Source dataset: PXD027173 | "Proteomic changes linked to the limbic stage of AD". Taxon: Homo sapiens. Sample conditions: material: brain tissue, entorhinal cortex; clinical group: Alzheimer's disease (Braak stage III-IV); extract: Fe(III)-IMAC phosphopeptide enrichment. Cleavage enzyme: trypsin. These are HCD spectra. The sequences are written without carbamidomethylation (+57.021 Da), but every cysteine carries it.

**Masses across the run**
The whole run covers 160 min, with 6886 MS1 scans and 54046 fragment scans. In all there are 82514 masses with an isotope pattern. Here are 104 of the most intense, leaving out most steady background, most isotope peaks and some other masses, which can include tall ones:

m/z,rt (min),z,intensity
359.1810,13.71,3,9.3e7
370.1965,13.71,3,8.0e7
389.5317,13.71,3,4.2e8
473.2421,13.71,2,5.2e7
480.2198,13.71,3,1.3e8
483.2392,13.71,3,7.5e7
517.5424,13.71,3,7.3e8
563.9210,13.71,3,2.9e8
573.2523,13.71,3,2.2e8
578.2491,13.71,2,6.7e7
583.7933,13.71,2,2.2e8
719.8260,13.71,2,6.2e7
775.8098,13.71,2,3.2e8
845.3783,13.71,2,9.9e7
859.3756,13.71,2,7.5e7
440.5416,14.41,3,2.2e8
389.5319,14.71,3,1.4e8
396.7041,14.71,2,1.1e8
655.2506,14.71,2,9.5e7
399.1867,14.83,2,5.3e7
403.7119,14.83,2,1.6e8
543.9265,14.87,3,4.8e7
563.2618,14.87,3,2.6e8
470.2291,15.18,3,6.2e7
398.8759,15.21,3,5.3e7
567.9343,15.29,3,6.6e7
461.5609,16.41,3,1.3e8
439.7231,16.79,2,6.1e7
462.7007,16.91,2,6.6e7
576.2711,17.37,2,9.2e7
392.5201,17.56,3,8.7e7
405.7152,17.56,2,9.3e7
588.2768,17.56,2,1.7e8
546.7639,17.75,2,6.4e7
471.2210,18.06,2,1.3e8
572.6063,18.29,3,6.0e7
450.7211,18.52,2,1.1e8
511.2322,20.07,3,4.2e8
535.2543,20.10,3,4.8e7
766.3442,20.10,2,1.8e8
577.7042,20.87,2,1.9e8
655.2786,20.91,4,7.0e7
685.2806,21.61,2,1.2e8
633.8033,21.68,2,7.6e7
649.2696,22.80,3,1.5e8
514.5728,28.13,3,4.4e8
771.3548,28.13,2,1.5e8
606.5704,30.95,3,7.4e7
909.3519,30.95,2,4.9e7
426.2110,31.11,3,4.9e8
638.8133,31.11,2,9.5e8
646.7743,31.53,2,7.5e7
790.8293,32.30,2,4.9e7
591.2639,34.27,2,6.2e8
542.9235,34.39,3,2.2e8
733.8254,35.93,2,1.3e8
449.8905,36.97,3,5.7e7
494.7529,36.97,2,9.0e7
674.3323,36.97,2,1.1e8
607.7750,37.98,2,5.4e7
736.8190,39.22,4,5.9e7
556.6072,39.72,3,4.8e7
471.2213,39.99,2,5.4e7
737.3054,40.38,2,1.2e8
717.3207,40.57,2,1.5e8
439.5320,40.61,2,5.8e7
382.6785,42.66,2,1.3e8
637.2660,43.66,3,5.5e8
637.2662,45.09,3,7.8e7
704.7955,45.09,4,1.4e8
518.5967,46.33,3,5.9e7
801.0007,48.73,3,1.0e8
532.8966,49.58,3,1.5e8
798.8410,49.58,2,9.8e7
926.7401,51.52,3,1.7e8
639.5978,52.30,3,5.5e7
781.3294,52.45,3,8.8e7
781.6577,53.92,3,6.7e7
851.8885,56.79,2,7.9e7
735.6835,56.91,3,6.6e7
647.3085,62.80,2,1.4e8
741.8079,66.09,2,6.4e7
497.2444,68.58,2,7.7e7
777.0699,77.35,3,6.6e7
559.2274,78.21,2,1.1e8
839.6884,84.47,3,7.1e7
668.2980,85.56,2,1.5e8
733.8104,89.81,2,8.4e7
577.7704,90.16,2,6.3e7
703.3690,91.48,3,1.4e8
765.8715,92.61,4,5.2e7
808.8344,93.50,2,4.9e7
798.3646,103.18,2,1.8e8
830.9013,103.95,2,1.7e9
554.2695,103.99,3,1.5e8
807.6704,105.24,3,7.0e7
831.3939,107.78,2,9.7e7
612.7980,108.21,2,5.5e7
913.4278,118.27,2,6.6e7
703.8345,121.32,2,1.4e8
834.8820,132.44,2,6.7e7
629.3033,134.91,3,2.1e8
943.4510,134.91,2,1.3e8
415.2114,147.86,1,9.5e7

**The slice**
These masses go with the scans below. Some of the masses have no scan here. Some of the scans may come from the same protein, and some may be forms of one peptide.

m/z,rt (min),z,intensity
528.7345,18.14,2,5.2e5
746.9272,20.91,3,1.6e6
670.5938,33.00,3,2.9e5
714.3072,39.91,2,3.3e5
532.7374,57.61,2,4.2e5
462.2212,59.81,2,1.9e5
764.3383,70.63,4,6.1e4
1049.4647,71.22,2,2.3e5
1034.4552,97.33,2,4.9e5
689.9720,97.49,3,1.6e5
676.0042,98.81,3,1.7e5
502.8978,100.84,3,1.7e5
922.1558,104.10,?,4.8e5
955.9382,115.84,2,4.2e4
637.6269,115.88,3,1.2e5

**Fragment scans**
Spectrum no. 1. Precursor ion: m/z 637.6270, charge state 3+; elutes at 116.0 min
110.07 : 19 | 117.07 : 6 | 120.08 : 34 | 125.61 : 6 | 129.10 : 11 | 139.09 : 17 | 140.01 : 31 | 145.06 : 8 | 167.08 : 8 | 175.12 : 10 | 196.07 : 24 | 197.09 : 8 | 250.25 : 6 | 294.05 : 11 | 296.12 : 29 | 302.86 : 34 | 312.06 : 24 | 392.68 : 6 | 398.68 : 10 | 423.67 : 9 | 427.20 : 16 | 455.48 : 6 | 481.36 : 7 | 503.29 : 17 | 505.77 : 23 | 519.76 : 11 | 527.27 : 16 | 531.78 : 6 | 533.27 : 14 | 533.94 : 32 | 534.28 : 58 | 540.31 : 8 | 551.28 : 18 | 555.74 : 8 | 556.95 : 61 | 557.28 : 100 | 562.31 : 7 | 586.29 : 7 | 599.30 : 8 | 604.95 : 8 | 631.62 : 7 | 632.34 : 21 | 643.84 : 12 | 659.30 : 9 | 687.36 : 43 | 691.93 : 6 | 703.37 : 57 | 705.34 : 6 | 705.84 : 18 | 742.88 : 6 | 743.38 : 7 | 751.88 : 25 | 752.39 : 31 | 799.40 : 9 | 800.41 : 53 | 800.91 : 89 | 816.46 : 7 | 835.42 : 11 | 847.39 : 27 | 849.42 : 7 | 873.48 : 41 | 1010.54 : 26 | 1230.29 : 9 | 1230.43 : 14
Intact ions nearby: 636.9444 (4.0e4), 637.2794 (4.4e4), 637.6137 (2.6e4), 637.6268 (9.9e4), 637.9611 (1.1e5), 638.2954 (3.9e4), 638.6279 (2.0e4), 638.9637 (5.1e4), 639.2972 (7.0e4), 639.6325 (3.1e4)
What each peak is: 110.07 [immonium H], 117.07 [a2], 145.06 [b2], 175.12 [y1], 294.05 [b3-H2O], 312.06 [b3], 503.29 [y4], 505.77 [y9^2], 533.94 [y14^3], 534.28 [y14^3 isotope], 562.31 [y10^2], 631.62 [p-H2O^3], 632.34 [y5], 643.84 [y11^2], 687.36 [y12^2], 703.37 [y6], 742.88 [y13-H2O^2], 743.38 [y13-H2O^2 isotope], 751.88 [y13^2], 752.39 [y13^2 isotope], 800.41 [y14^2], 800.91 [y14^2 isotope], 816.46 [y7], 873.48 [y8], 1010.54 [y9]
Match: GSS[Phospho]PESYIHGIAESQLR - 95%
From: Dedicator of cytokinesis protein 11 (DOCK11, Q5JSL3)

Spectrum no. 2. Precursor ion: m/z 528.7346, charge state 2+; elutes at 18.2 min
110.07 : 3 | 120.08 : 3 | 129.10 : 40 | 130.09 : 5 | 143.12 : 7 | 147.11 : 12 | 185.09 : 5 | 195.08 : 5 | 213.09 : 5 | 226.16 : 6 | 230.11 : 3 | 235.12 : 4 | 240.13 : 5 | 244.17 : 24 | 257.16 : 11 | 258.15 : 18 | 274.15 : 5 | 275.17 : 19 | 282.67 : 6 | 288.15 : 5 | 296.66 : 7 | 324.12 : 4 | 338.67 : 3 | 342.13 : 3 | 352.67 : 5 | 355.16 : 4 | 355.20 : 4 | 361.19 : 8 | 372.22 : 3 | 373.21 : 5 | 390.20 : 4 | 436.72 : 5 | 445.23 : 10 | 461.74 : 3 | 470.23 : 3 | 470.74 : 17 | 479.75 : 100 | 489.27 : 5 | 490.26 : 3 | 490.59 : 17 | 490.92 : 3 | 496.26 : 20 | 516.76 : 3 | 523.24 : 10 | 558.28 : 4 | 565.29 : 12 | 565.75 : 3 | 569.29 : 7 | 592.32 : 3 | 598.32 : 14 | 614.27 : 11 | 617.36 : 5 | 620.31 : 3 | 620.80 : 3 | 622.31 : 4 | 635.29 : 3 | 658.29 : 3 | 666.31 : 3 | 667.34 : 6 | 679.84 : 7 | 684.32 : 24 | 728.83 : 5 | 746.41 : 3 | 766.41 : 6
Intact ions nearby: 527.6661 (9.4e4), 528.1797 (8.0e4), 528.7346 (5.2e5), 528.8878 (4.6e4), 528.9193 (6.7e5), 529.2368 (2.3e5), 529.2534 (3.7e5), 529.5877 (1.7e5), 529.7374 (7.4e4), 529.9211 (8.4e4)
What each peak is: 129.10 [y1-H2O], 130.09 [y1-NH3], 147.11 [y1], 213.09 [b2-H3PO4], 257.16 [y2-H2O], 258.15 [y2-NH3], 275.17 [y2], 342.13 [b3-H3PO4], 390.20 [y3], 470.23 [b4-H3PO4], 479.75 [p-H3PO4^2], 489.27 [y4], 569.29 [b5-H3PO4], 617.36 [y5], 684.32 [b6-H3PO4], 746.41 [y6]
Match: [Acetyl]-S[Phospho]TEKVDQK - 70% / [Acetyl]-ST[Phospho]EKVDQK - 25%
From: Isoform 3 of Seipin (BSCL2, Q96G97-4)

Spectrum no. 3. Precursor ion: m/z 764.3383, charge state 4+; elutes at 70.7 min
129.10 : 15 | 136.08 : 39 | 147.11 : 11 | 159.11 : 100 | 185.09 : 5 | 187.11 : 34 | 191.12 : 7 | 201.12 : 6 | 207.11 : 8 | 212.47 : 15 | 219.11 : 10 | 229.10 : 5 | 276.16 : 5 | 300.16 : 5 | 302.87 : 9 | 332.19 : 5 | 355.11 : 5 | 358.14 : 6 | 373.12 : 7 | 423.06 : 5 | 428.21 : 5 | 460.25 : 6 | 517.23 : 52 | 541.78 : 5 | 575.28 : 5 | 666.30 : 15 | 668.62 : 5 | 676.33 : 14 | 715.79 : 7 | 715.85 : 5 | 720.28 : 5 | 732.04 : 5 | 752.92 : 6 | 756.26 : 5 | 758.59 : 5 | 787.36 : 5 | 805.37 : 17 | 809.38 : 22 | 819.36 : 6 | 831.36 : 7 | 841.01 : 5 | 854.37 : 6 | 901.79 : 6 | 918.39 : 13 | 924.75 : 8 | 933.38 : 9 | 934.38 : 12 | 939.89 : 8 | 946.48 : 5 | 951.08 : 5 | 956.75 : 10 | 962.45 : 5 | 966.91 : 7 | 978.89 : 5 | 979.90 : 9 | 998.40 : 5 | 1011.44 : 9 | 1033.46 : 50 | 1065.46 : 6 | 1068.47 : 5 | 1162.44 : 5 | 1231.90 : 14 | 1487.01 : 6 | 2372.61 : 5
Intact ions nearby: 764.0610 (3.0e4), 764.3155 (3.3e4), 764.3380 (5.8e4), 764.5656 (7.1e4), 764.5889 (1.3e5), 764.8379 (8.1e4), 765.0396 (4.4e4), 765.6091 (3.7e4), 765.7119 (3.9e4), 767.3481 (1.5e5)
What each peak is: 129.10 [y1-H2O], 147.11 [y1], 159.11 [a2], 187.11 [b2], 201.12 [y2-NH3], 229.10 [int PM], 332.19 [y3], 358.14 [int EPM], 460.25 [y4], 517.23 [y9^2], 575.28 [y5], 676.33 [y6], 787.36 [y7-H2O], 805.37 [y7], 956.75 [y25^3], 962.45 [b18-H3PO4^2], 1011.44 [b18^2], 1033.46 [y9]
Match: SVSSAS[Phospho]LVEVHKSEENEEPMETDQNAK - 25% / SVSS[Phospho]ASLVEVHKSEENEEPMETDQNAK - 25% / SVS[Phospho]SASLVEVHKSEENEEPMETDQNAK - 20% / SVSSASLVEVHKS[Phospho]EENEEPMETDQNAK - 15%
From: Heat shock 70 kDa protein 4 (HSPA4, P34932)

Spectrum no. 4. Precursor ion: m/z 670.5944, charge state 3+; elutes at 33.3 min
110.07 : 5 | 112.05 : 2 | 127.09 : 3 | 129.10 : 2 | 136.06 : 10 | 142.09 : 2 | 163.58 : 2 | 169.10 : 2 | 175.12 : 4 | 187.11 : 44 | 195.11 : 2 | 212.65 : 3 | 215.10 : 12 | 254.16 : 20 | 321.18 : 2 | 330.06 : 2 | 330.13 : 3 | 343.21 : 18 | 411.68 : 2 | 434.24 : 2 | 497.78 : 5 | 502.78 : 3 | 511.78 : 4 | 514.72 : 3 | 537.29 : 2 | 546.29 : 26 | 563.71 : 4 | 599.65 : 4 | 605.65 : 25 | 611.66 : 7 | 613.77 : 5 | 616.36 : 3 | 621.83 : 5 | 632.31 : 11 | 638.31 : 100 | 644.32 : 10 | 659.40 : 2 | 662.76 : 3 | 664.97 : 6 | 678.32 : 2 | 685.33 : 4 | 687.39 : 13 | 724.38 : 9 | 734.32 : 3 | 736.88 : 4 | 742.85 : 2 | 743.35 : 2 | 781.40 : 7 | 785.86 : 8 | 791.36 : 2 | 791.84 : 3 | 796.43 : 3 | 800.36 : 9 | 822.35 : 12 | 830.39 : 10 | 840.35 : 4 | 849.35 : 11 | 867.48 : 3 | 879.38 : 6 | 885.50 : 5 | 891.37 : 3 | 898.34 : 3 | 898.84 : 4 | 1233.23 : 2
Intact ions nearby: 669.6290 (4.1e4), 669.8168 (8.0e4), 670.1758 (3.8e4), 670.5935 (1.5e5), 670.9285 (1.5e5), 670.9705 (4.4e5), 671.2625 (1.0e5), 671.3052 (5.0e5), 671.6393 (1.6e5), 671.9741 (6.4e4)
What each peak is: 110.07 [immonium H], 129.10 [y1-H2O], 187.11 [a2], 215.10 [b2], 321.18 [y3], 330.13 [b3], 734.32 [y14-H3PO4^2], 791.84 [y15-H3PO4^2], 796.43 [y7], 849.35 [y16-H3PO4^2], 898.34 [y16^2], 898.84 [y16^2 isotope]
Match: DVDDGSGS[Phospho]PHS[Phospho]PHQLSSK - 65% / DVDDGS[Phospho]GSPHS[Phospho]PHQLSSK - 10% / DVDDGS[Phospho]GS[Phospho]PHSPHQLSSK - 10%
From: Serine/threonine-protein kinase WNK1 (WNK1, Q9H4A3)

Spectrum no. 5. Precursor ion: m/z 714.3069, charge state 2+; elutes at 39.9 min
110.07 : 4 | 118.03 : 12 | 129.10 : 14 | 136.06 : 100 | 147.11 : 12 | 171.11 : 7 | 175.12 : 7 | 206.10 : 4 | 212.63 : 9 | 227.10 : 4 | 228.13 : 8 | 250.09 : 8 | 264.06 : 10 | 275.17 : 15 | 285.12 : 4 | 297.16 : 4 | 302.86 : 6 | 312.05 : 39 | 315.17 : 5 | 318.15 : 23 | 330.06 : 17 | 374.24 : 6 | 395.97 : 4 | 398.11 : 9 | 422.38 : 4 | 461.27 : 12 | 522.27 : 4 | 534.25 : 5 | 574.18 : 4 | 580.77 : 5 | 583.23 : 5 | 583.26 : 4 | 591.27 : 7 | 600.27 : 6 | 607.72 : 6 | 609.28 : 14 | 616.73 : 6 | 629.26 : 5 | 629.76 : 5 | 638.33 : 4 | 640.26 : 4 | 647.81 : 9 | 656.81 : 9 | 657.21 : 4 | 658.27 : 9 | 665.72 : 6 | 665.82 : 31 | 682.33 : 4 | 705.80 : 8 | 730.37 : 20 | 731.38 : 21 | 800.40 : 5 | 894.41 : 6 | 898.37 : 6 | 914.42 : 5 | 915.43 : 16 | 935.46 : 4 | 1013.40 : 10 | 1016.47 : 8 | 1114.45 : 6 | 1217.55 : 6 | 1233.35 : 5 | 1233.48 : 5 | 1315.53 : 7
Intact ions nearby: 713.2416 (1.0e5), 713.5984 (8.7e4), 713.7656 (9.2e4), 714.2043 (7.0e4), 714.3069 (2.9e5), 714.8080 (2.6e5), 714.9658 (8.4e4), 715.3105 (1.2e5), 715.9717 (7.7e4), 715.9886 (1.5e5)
What each peak is: 129.10 [y1-H2O], 147.11 [y1], 171.11 [b2], 228.13 [b3], 275.17 [y3], 297.16 [b4-H2O], 315.17 [b4], 374.24 [y4], 461.27 [y5], 600.27 [b7-H3PO4], 730.37 [y8], 914.42 [y10-H3PO4]
Match: IGGSTDS[Phospho]PGDSVGAK - 90% / IGGST[Phospho]DSPGDSVGAK - 5%
From: CAP-Gly domain-containing linker protein 3 (CLIP3, Q96DZ5)

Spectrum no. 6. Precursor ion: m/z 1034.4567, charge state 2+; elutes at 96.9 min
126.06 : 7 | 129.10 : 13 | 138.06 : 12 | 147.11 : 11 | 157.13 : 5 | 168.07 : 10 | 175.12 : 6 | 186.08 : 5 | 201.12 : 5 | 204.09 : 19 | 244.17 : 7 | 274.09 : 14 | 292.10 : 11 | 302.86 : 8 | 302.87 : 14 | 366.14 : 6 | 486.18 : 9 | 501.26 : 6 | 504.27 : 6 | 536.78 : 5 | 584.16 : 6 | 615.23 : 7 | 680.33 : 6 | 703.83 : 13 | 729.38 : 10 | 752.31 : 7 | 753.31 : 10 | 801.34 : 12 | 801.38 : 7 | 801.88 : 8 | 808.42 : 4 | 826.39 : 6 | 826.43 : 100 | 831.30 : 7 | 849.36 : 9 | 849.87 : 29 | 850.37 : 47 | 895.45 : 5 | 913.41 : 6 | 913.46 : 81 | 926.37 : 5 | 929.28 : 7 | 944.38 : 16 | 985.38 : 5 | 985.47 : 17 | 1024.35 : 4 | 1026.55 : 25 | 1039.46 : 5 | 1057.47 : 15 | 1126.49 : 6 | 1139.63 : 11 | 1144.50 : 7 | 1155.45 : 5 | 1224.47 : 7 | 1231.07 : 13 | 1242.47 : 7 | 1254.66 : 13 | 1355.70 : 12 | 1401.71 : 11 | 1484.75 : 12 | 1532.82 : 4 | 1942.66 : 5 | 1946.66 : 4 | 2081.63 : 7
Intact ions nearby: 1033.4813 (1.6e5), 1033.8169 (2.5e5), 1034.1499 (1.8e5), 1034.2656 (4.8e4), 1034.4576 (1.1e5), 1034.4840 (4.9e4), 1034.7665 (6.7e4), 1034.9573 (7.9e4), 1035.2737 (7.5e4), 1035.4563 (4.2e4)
What each peak is: 129.10 [y1-H2O], 147.11 [y1], 201.12 [int IS], 486.18 [b5-H3PO4], 504.27 [y4], 584.16 [b5], 615.23 [b6-H3PO4], 680.33 [int PPQEEV], 729.38 [y6], 808.42 [y7-H2O], 826.43 [y7], 831.30 [b8-H3PO4], 895.45 [y8-H2O], 913.46 [y8], 929.28 [b8], 944.38 [b9-H3PO4], 985.47 [p-H3PO4^2], 1024.35 [b9-H2O], 1026.55 [y9], 1057.47 [b10-H3PO4], 1139.63 [y10], 1144.50 [b11-H3PO4], 1155.45 [b10], 1224.47 [b11-H2O], 1242.47 [b11], 1254.66 [y11], 1355.70 [y12], 1484.75 [y13]
Match: T[Phospho]ESGEETDLISPPQEEVK - 65% / TES[Phospho]GEETDLISPPQEEVK - 35%
From: Trans-Golgi network integral membrane protein 2 (TGOLN2, O43493)

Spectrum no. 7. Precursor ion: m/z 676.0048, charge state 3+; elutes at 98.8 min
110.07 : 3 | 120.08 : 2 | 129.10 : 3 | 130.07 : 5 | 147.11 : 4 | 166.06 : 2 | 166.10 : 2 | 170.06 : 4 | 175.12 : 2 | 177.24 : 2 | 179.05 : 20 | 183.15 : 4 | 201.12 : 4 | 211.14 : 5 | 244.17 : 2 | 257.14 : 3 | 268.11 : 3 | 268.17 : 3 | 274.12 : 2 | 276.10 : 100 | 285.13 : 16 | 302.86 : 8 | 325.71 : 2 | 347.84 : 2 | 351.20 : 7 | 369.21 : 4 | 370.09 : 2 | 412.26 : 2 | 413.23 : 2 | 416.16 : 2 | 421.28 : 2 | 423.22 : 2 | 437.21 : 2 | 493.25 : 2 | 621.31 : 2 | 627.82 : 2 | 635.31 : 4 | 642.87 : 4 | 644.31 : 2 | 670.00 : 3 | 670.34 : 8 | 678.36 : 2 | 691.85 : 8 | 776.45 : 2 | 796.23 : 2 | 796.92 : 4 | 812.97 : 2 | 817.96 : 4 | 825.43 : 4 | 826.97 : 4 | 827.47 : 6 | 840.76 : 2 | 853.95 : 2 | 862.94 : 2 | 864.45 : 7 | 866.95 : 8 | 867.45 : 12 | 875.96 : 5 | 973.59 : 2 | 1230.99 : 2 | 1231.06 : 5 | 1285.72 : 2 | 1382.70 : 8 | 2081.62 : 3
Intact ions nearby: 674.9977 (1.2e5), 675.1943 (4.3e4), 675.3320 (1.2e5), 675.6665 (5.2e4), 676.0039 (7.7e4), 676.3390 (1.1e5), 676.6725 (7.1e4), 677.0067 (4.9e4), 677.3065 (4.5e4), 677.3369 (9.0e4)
What each peak is: 110.07 [immonium H], 120.08 [immonium F], 179.05 [y1], 183.15 [int PL-CO], 211.14 [int PL], 257.14 [a2], 268.17 [int PLG], 276.10 [y2], 285.13 [b2], 369.21 [int PLGT], 413.23 [b3], 416.16 [y4-H2O], 421.28 [int PPLL], 635.31 [b10^2], 642.87 [b11-H3PO4^2], 644.31 [y6], 670.00 [p-H2O^3], 670.34 [p-NH3^3], 691.85 [b11^2], 776.45 [b14-H3PO4^2], 796.92 [b13^2], 825.43 [b14^2], 826.97 [b15-H3PO4^2], 827.47 [b15-H3PO4^2 isotope], 864.45 [b7-H3PO4], 866.95 [b15-H2O^2], 867.45 [b15-NH3^2], 875.96 [b15^2], 1382.70 [b11]
Match: FHKPRES[Phospho]PPLLPLGTPC - 99%
From: G-protein coupled receptor 37-like 1 (GPR37L1, O60883)

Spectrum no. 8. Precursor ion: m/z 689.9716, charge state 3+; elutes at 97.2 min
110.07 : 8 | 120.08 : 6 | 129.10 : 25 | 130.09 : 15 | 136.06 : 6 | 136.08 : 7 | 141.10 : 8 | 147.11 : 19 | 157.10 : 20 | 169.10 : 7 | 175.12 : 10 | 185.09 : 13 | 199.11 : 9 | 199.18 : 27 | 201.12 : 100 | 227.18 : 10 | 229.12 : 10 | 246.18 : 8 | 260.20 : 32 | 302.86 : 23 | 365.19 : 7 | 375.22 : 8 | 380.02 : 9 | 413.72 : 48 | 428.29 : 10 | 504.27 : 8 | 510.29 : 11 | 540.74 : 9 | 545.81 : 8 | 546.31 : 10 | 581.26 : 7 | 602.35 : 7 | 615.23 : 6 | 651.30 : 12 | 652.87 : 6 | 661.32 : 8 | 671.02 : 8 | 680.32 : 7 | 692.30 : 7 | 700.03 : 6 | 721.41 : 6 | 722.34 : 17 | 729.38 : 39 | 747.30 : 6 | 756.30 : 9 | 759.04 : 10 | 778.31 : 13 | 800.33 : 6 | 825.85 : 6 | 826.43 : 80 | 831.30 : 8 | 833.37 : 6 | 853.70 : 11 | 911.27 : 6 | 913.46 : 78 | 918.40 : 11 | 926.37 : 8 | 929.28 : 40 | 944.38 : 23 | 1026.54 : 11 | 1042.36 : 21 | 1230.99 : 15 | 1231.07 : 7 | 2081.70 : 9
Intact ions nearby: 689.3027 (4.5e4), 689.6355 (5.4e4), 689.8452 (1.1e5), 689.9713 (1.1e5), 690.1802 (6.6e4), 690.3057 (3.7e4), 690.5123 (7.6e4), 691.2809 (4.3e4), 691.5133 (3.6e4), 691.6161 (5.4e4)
What each peak is: 129.10 [y1-H2O], 130.09 [y1-NH3], 147.11 [y1], 157.10 [int SP-CO], 185.09 [int SP], 199.18 [int LI-CO], 201.12 [int IS], 227.18 [int LI], 229.12 [int DL], 246.18 [y2], 365.19 [y6^2], 375.22 [y3], 413.72 [y7^2], 504.27 [y4], 581.26 [int PPQEE], 615.23 [b6-H3PO4], 680.32 [int PPQEEV], 729.38 [y6], 826.43 [y7], 831.30 [b8-H3PO4], 911.27 [b8-H2O], 913.46 [y8], 929.28 [b8], 944.38 [b9-H3PO4], 1026.54 [y9], 1042.36 [b9]
Match: T[Phospho]ESGEETDLISPPQEEVK - 65% / TES[Phospho]GEETDLISPPQEEVK - 25% / TESGEET[Phospho]DLISPPQEEVK - 5%
From: Trans-Golgi network integral membrane protein 2 (TGOLN2, O43493)

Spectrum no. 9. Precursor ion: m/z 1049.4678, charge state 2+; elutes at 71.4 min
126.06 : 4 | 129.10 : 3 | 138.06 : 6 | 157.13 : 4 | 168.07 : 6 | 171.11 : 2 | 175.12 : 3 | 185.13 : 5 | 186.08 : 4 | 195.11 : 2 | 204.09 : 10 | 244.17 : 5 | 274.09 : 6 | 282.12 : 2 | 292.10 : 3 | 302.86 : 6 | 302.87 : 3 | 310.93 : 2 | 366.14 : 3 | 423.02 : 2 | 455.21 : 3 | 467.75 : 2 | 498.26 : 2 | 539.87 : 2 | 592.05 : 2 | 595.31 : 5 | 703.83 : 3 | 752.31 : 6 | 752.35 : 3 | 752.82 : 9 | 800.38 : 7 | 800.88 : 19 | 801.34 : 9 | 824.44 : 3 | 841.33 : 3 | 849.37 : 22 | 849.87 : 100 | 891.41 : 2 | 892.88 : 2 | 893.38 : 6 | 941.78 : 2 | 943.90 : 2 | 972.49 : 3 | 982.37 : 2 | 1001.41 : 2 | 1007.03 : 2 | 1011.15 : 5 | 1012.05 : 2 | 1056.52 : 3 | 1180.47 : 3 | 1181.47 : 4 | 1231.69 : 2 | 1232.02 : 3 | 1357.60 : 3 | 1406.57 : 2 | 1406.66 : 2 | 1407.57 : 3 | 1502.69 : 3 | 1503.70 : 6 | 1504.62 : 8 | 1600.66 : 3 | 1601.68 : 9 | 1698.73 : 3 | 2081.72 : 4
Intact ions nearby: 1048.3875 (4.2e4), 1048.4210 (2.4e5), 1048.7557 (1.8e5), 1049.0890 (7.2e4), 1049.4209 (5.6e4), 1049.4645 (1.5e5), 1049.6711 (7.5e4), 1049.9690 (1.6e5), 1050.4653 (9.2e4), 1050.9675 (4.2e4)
What each peak is: no ion series assigned
Match: unassigned

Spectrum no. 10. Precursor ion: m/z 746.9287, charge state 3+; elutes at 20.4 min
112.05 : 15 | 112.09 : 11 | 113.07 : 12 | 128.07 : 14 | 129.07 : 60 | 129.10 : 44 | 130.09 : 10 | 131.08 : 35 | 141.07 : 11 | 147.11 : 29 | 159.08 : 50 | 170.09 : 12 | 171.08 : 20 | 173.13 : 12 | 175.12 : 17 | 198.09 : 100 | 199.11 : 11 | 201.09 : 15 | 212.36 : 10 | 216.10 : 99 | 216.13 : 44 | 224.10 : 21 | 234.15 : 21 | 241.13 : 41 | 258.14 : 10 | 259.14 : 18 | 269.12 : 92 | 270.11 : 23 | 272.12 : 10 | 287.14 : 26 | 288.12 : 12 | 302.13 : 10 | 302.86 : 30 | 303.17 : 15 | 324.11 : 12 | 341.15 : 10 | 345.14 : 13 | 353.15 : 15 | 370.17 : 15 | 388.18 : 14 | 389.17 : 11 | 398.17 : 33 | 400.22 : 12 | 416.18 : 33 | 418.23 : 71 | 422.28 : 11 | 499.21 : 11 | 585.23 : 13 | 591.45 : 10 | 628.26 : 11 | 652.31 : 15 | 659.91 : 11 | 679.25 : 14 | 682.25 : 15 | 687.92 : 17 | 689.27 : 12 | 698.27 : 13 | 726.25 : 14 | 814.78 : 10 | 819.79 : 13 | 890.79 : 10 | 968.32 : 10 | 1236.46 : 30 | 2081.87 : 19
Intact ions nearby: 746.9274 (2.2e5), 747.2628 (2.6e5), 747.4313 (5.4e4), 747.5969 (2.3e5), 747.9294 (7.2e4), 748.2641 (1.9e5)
What each peak is: no ion series assigned
Match: unknown

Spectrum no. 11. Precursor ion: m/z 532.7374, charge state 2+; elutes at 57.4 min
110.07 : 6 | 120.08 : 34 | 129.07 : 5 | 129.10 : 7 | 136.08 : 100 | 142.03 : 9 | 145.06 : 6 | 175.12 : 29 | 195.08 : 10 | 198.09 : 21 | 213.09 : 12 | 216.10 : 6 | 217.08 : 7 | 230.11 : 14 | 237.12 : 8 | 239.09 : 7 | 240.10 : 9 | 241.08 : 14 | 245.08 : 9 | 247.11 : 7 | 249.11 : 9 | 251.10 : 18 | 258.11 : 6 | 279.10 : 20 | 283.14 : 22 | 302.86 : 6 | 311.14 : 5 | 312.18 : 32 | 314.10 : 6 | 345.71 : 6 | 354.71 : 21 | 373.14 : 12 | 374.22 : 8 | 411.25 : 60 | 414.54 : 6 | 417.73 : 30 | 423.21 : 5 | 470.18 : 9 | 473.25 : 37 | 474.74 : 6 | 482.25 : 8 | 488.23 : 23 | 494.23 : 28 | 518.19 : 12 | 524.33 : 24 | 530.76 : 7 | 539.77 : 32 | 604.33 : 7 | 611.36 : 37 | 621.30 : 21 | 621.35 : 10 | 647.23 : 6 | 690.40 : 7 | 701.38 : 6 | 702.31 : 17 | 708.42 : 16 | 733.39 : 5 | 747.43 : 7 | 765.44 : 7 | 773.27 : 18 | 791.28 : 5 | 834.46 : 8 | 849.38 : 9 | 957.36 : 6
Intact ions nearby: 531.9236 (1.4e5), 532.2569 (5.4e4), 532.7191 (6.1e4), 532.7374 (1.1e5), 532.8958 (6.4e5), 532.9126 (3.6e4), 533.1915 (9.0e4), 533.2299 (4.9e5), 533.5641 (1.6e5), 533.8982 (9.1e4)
What each peak is: 120.08 [immonium F], 129.10 [y1-H2O], 145.06 [b2], 198.09 [b3-H2O], 216.10 [b3], 604.33 [y6-H3PO4], 702.31 [y6], 849.38 [y7]
Match: GSAFSTSIS[Phospho]K - 60% / GSAFSTS[Phospho]ISK - 15% / GSAFS[Phospho]TSISK - 10% / GSAFST[Phospho]SISK - 5%
From: Phenylalanine--tRNA ligase alpha subunit (FARSA, Q9Y285)

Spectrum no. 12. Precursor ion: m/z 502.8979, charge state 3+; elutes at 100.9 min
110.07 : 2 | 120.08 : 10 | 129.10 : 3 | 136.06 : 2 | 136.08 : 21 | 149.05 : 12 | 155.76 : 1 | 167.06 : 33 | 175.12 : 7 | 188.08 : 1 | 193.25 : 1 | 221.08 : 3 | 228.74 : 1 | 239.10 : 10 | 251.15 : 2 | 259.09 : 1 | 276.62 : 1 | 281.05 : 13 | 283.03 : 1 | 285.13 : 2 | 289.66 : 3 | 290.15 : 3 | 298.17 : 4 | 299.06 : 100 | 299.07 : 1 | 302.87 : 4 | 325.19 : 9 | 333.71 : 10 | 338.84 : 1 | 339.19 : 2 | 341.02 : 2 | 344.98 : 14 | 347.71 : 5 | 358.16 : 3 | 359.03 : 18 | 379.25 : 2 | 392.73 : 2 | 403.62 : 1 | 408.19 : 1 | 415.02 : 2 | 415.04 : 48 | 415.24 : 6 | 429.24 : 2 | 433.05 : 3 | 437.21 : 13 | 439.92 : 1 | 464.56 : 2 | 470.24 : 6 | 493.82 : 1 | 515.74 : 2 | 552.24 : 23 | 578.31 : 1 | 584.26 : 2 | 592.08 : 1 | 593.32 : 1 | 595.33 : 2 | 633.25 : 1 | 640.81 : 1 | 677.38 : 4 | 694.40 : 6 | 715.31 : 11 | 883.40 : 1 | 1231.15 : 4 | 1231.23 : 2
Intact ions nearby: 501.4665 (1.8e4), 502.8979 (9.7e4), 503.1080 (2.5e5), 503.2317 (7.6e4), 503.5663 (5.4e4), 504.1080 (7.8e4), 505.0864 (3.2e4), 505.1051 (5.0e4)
What each peak is: 110.07 [immonium H], 120.08 [immonium F], 136.08 [immonium Y], 175.12 [y1], 276.62 [y4^2], 290.15 [y2], 298.17 [b5-H3PO4^2], 347.71 [b6-H3PO4^2], 358.16 [y5^2], 379.25 [b3], 429.24 [b7-H3PO4^2], 437.21 [y3], 470.24 [p-H3PO4^3], 515.74 [y8-H3PO4^2], 552.24 [y4], 584.26 [y9-H3PO4^2], 595.33 [b5-H3PO4], 633.25 [y9^2], 640.81 [y10-H3PO4^2], 694.40 [b6-H3PO4], 715.31 [y5], 883.40 [y7-H3PO4]
Match: KLHFS[Phospho]VYDFDR - 99%
From: Synaptotagmin-3 (SYT3, Q9BQG1) (or a close relative)

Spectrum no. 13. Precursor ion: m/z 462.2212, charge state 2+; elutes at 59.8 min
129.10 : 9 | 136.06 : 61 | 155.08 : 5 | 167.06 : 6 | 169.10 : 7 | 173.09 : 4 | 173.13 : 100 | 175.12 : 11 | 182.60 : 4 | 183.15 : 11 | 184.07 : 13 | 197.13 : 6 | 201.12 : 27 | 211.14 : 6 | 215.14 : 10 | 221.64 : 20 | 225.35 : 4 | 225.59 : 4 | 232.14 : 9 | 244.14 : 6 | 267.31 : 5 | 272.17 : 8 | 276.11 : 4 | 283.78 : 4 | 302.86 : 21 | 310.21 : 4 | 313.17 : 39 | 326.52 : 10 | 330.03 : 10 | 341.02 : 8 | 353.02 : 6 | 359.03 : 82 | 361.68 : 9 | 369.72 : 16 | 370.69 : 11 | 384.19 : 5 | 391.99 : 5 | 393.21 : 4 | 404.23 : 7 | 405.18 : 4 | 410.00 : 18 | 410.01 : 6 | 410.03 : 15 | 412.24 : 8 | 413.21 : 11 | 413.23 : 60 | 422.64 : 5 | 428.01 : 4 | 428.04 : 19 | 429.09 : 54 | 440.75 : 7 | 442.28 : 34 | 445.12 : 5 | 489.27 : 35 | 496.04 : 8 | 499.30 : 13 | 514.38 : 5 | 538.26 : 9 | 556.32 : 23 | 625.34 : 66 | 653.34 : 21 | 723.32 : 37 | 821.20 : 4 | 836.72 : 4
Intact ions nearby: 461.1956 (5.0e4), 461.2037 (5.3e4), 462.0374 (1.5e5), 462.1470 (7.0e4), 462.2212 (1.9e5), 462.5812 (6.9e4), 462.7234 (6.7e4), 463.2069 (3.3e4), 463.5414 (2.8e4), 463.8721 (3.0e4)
What each peak is: 155.08 [int GP], 173.13 [a2], 175.12 [y1], 183.15 [int PL-CO], 201.12 [b2], 211.14 [int PL], 221.64 [y4^2], 232.14 [y2], 313.17 [y7-H3PO4^2], 369.72 [y8-H3PO4^2], 384.19 [b5-H3PO4], 413.23 [p-H3PO4^2], 442.28 [y4], 499.30 [y5], 556.32 [y6], 625.34 [y7-H3PO4], 723.32 [y7]
Match: SLS[Phospho]GGPLGR - 99%
From: Transmembrane protein 151A (TMEM151A, Q8N4L1)

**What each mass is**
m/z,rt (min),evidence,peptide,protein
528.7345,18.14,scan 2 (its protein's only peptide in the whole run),[Acetyl]-S[Phospho]TEKVDQK (site uncertain),BSCL2 (rests on one peptide)
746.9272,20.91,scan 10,not assigned,-
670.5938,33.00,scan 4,DVDDGSGS[Phospho]PHS[Phospho]PHQLSSK (site uncertain),WNK1
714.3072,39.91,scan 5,IGGSTDS[Phospho]PGDSVGAK (site uncertain),CLIP3
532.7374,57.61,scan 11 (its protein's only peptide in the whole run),GSAFSTSIS[Phospho]K (site uncertain),FARSA (rests on one peptide)
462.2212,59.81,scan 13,SLS[Phospho]GGPLGR,TMEM151A
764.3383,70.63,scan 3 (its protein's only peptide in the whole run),SVSSAS[Phospho]LVEVHKSEENEEPMETDQNAK (site uncertain),HSPA4 (rests on one peptide)
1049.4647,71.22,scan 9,not assigned,-
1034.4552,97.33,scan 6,T[Phospho]ESGEETDLISPPQEEVK (site uncertain),TGOLN2
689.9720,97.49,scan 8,T[Phospho]ESGEETDLISPPQEEVK (site uncertain),TGOLN2
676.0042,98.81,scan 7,FHKPRES[Phospho]PPLLPLGTPC,GPR37L1
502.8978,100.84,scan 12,KLHFS[Phospho]VYDFDR,SYT3 (or a close relative)
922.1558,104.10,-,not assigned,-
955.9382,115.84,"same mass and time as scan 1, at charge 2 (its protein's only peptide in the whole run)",GSS[Phospho]PESYIHGIAESQLR,DOCK11 (rests on one peptide)
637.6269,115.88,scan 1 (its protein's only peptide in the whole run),GSS[Phospho]PESYIHGIAESQLR,DOCK11 (rests on one peptide)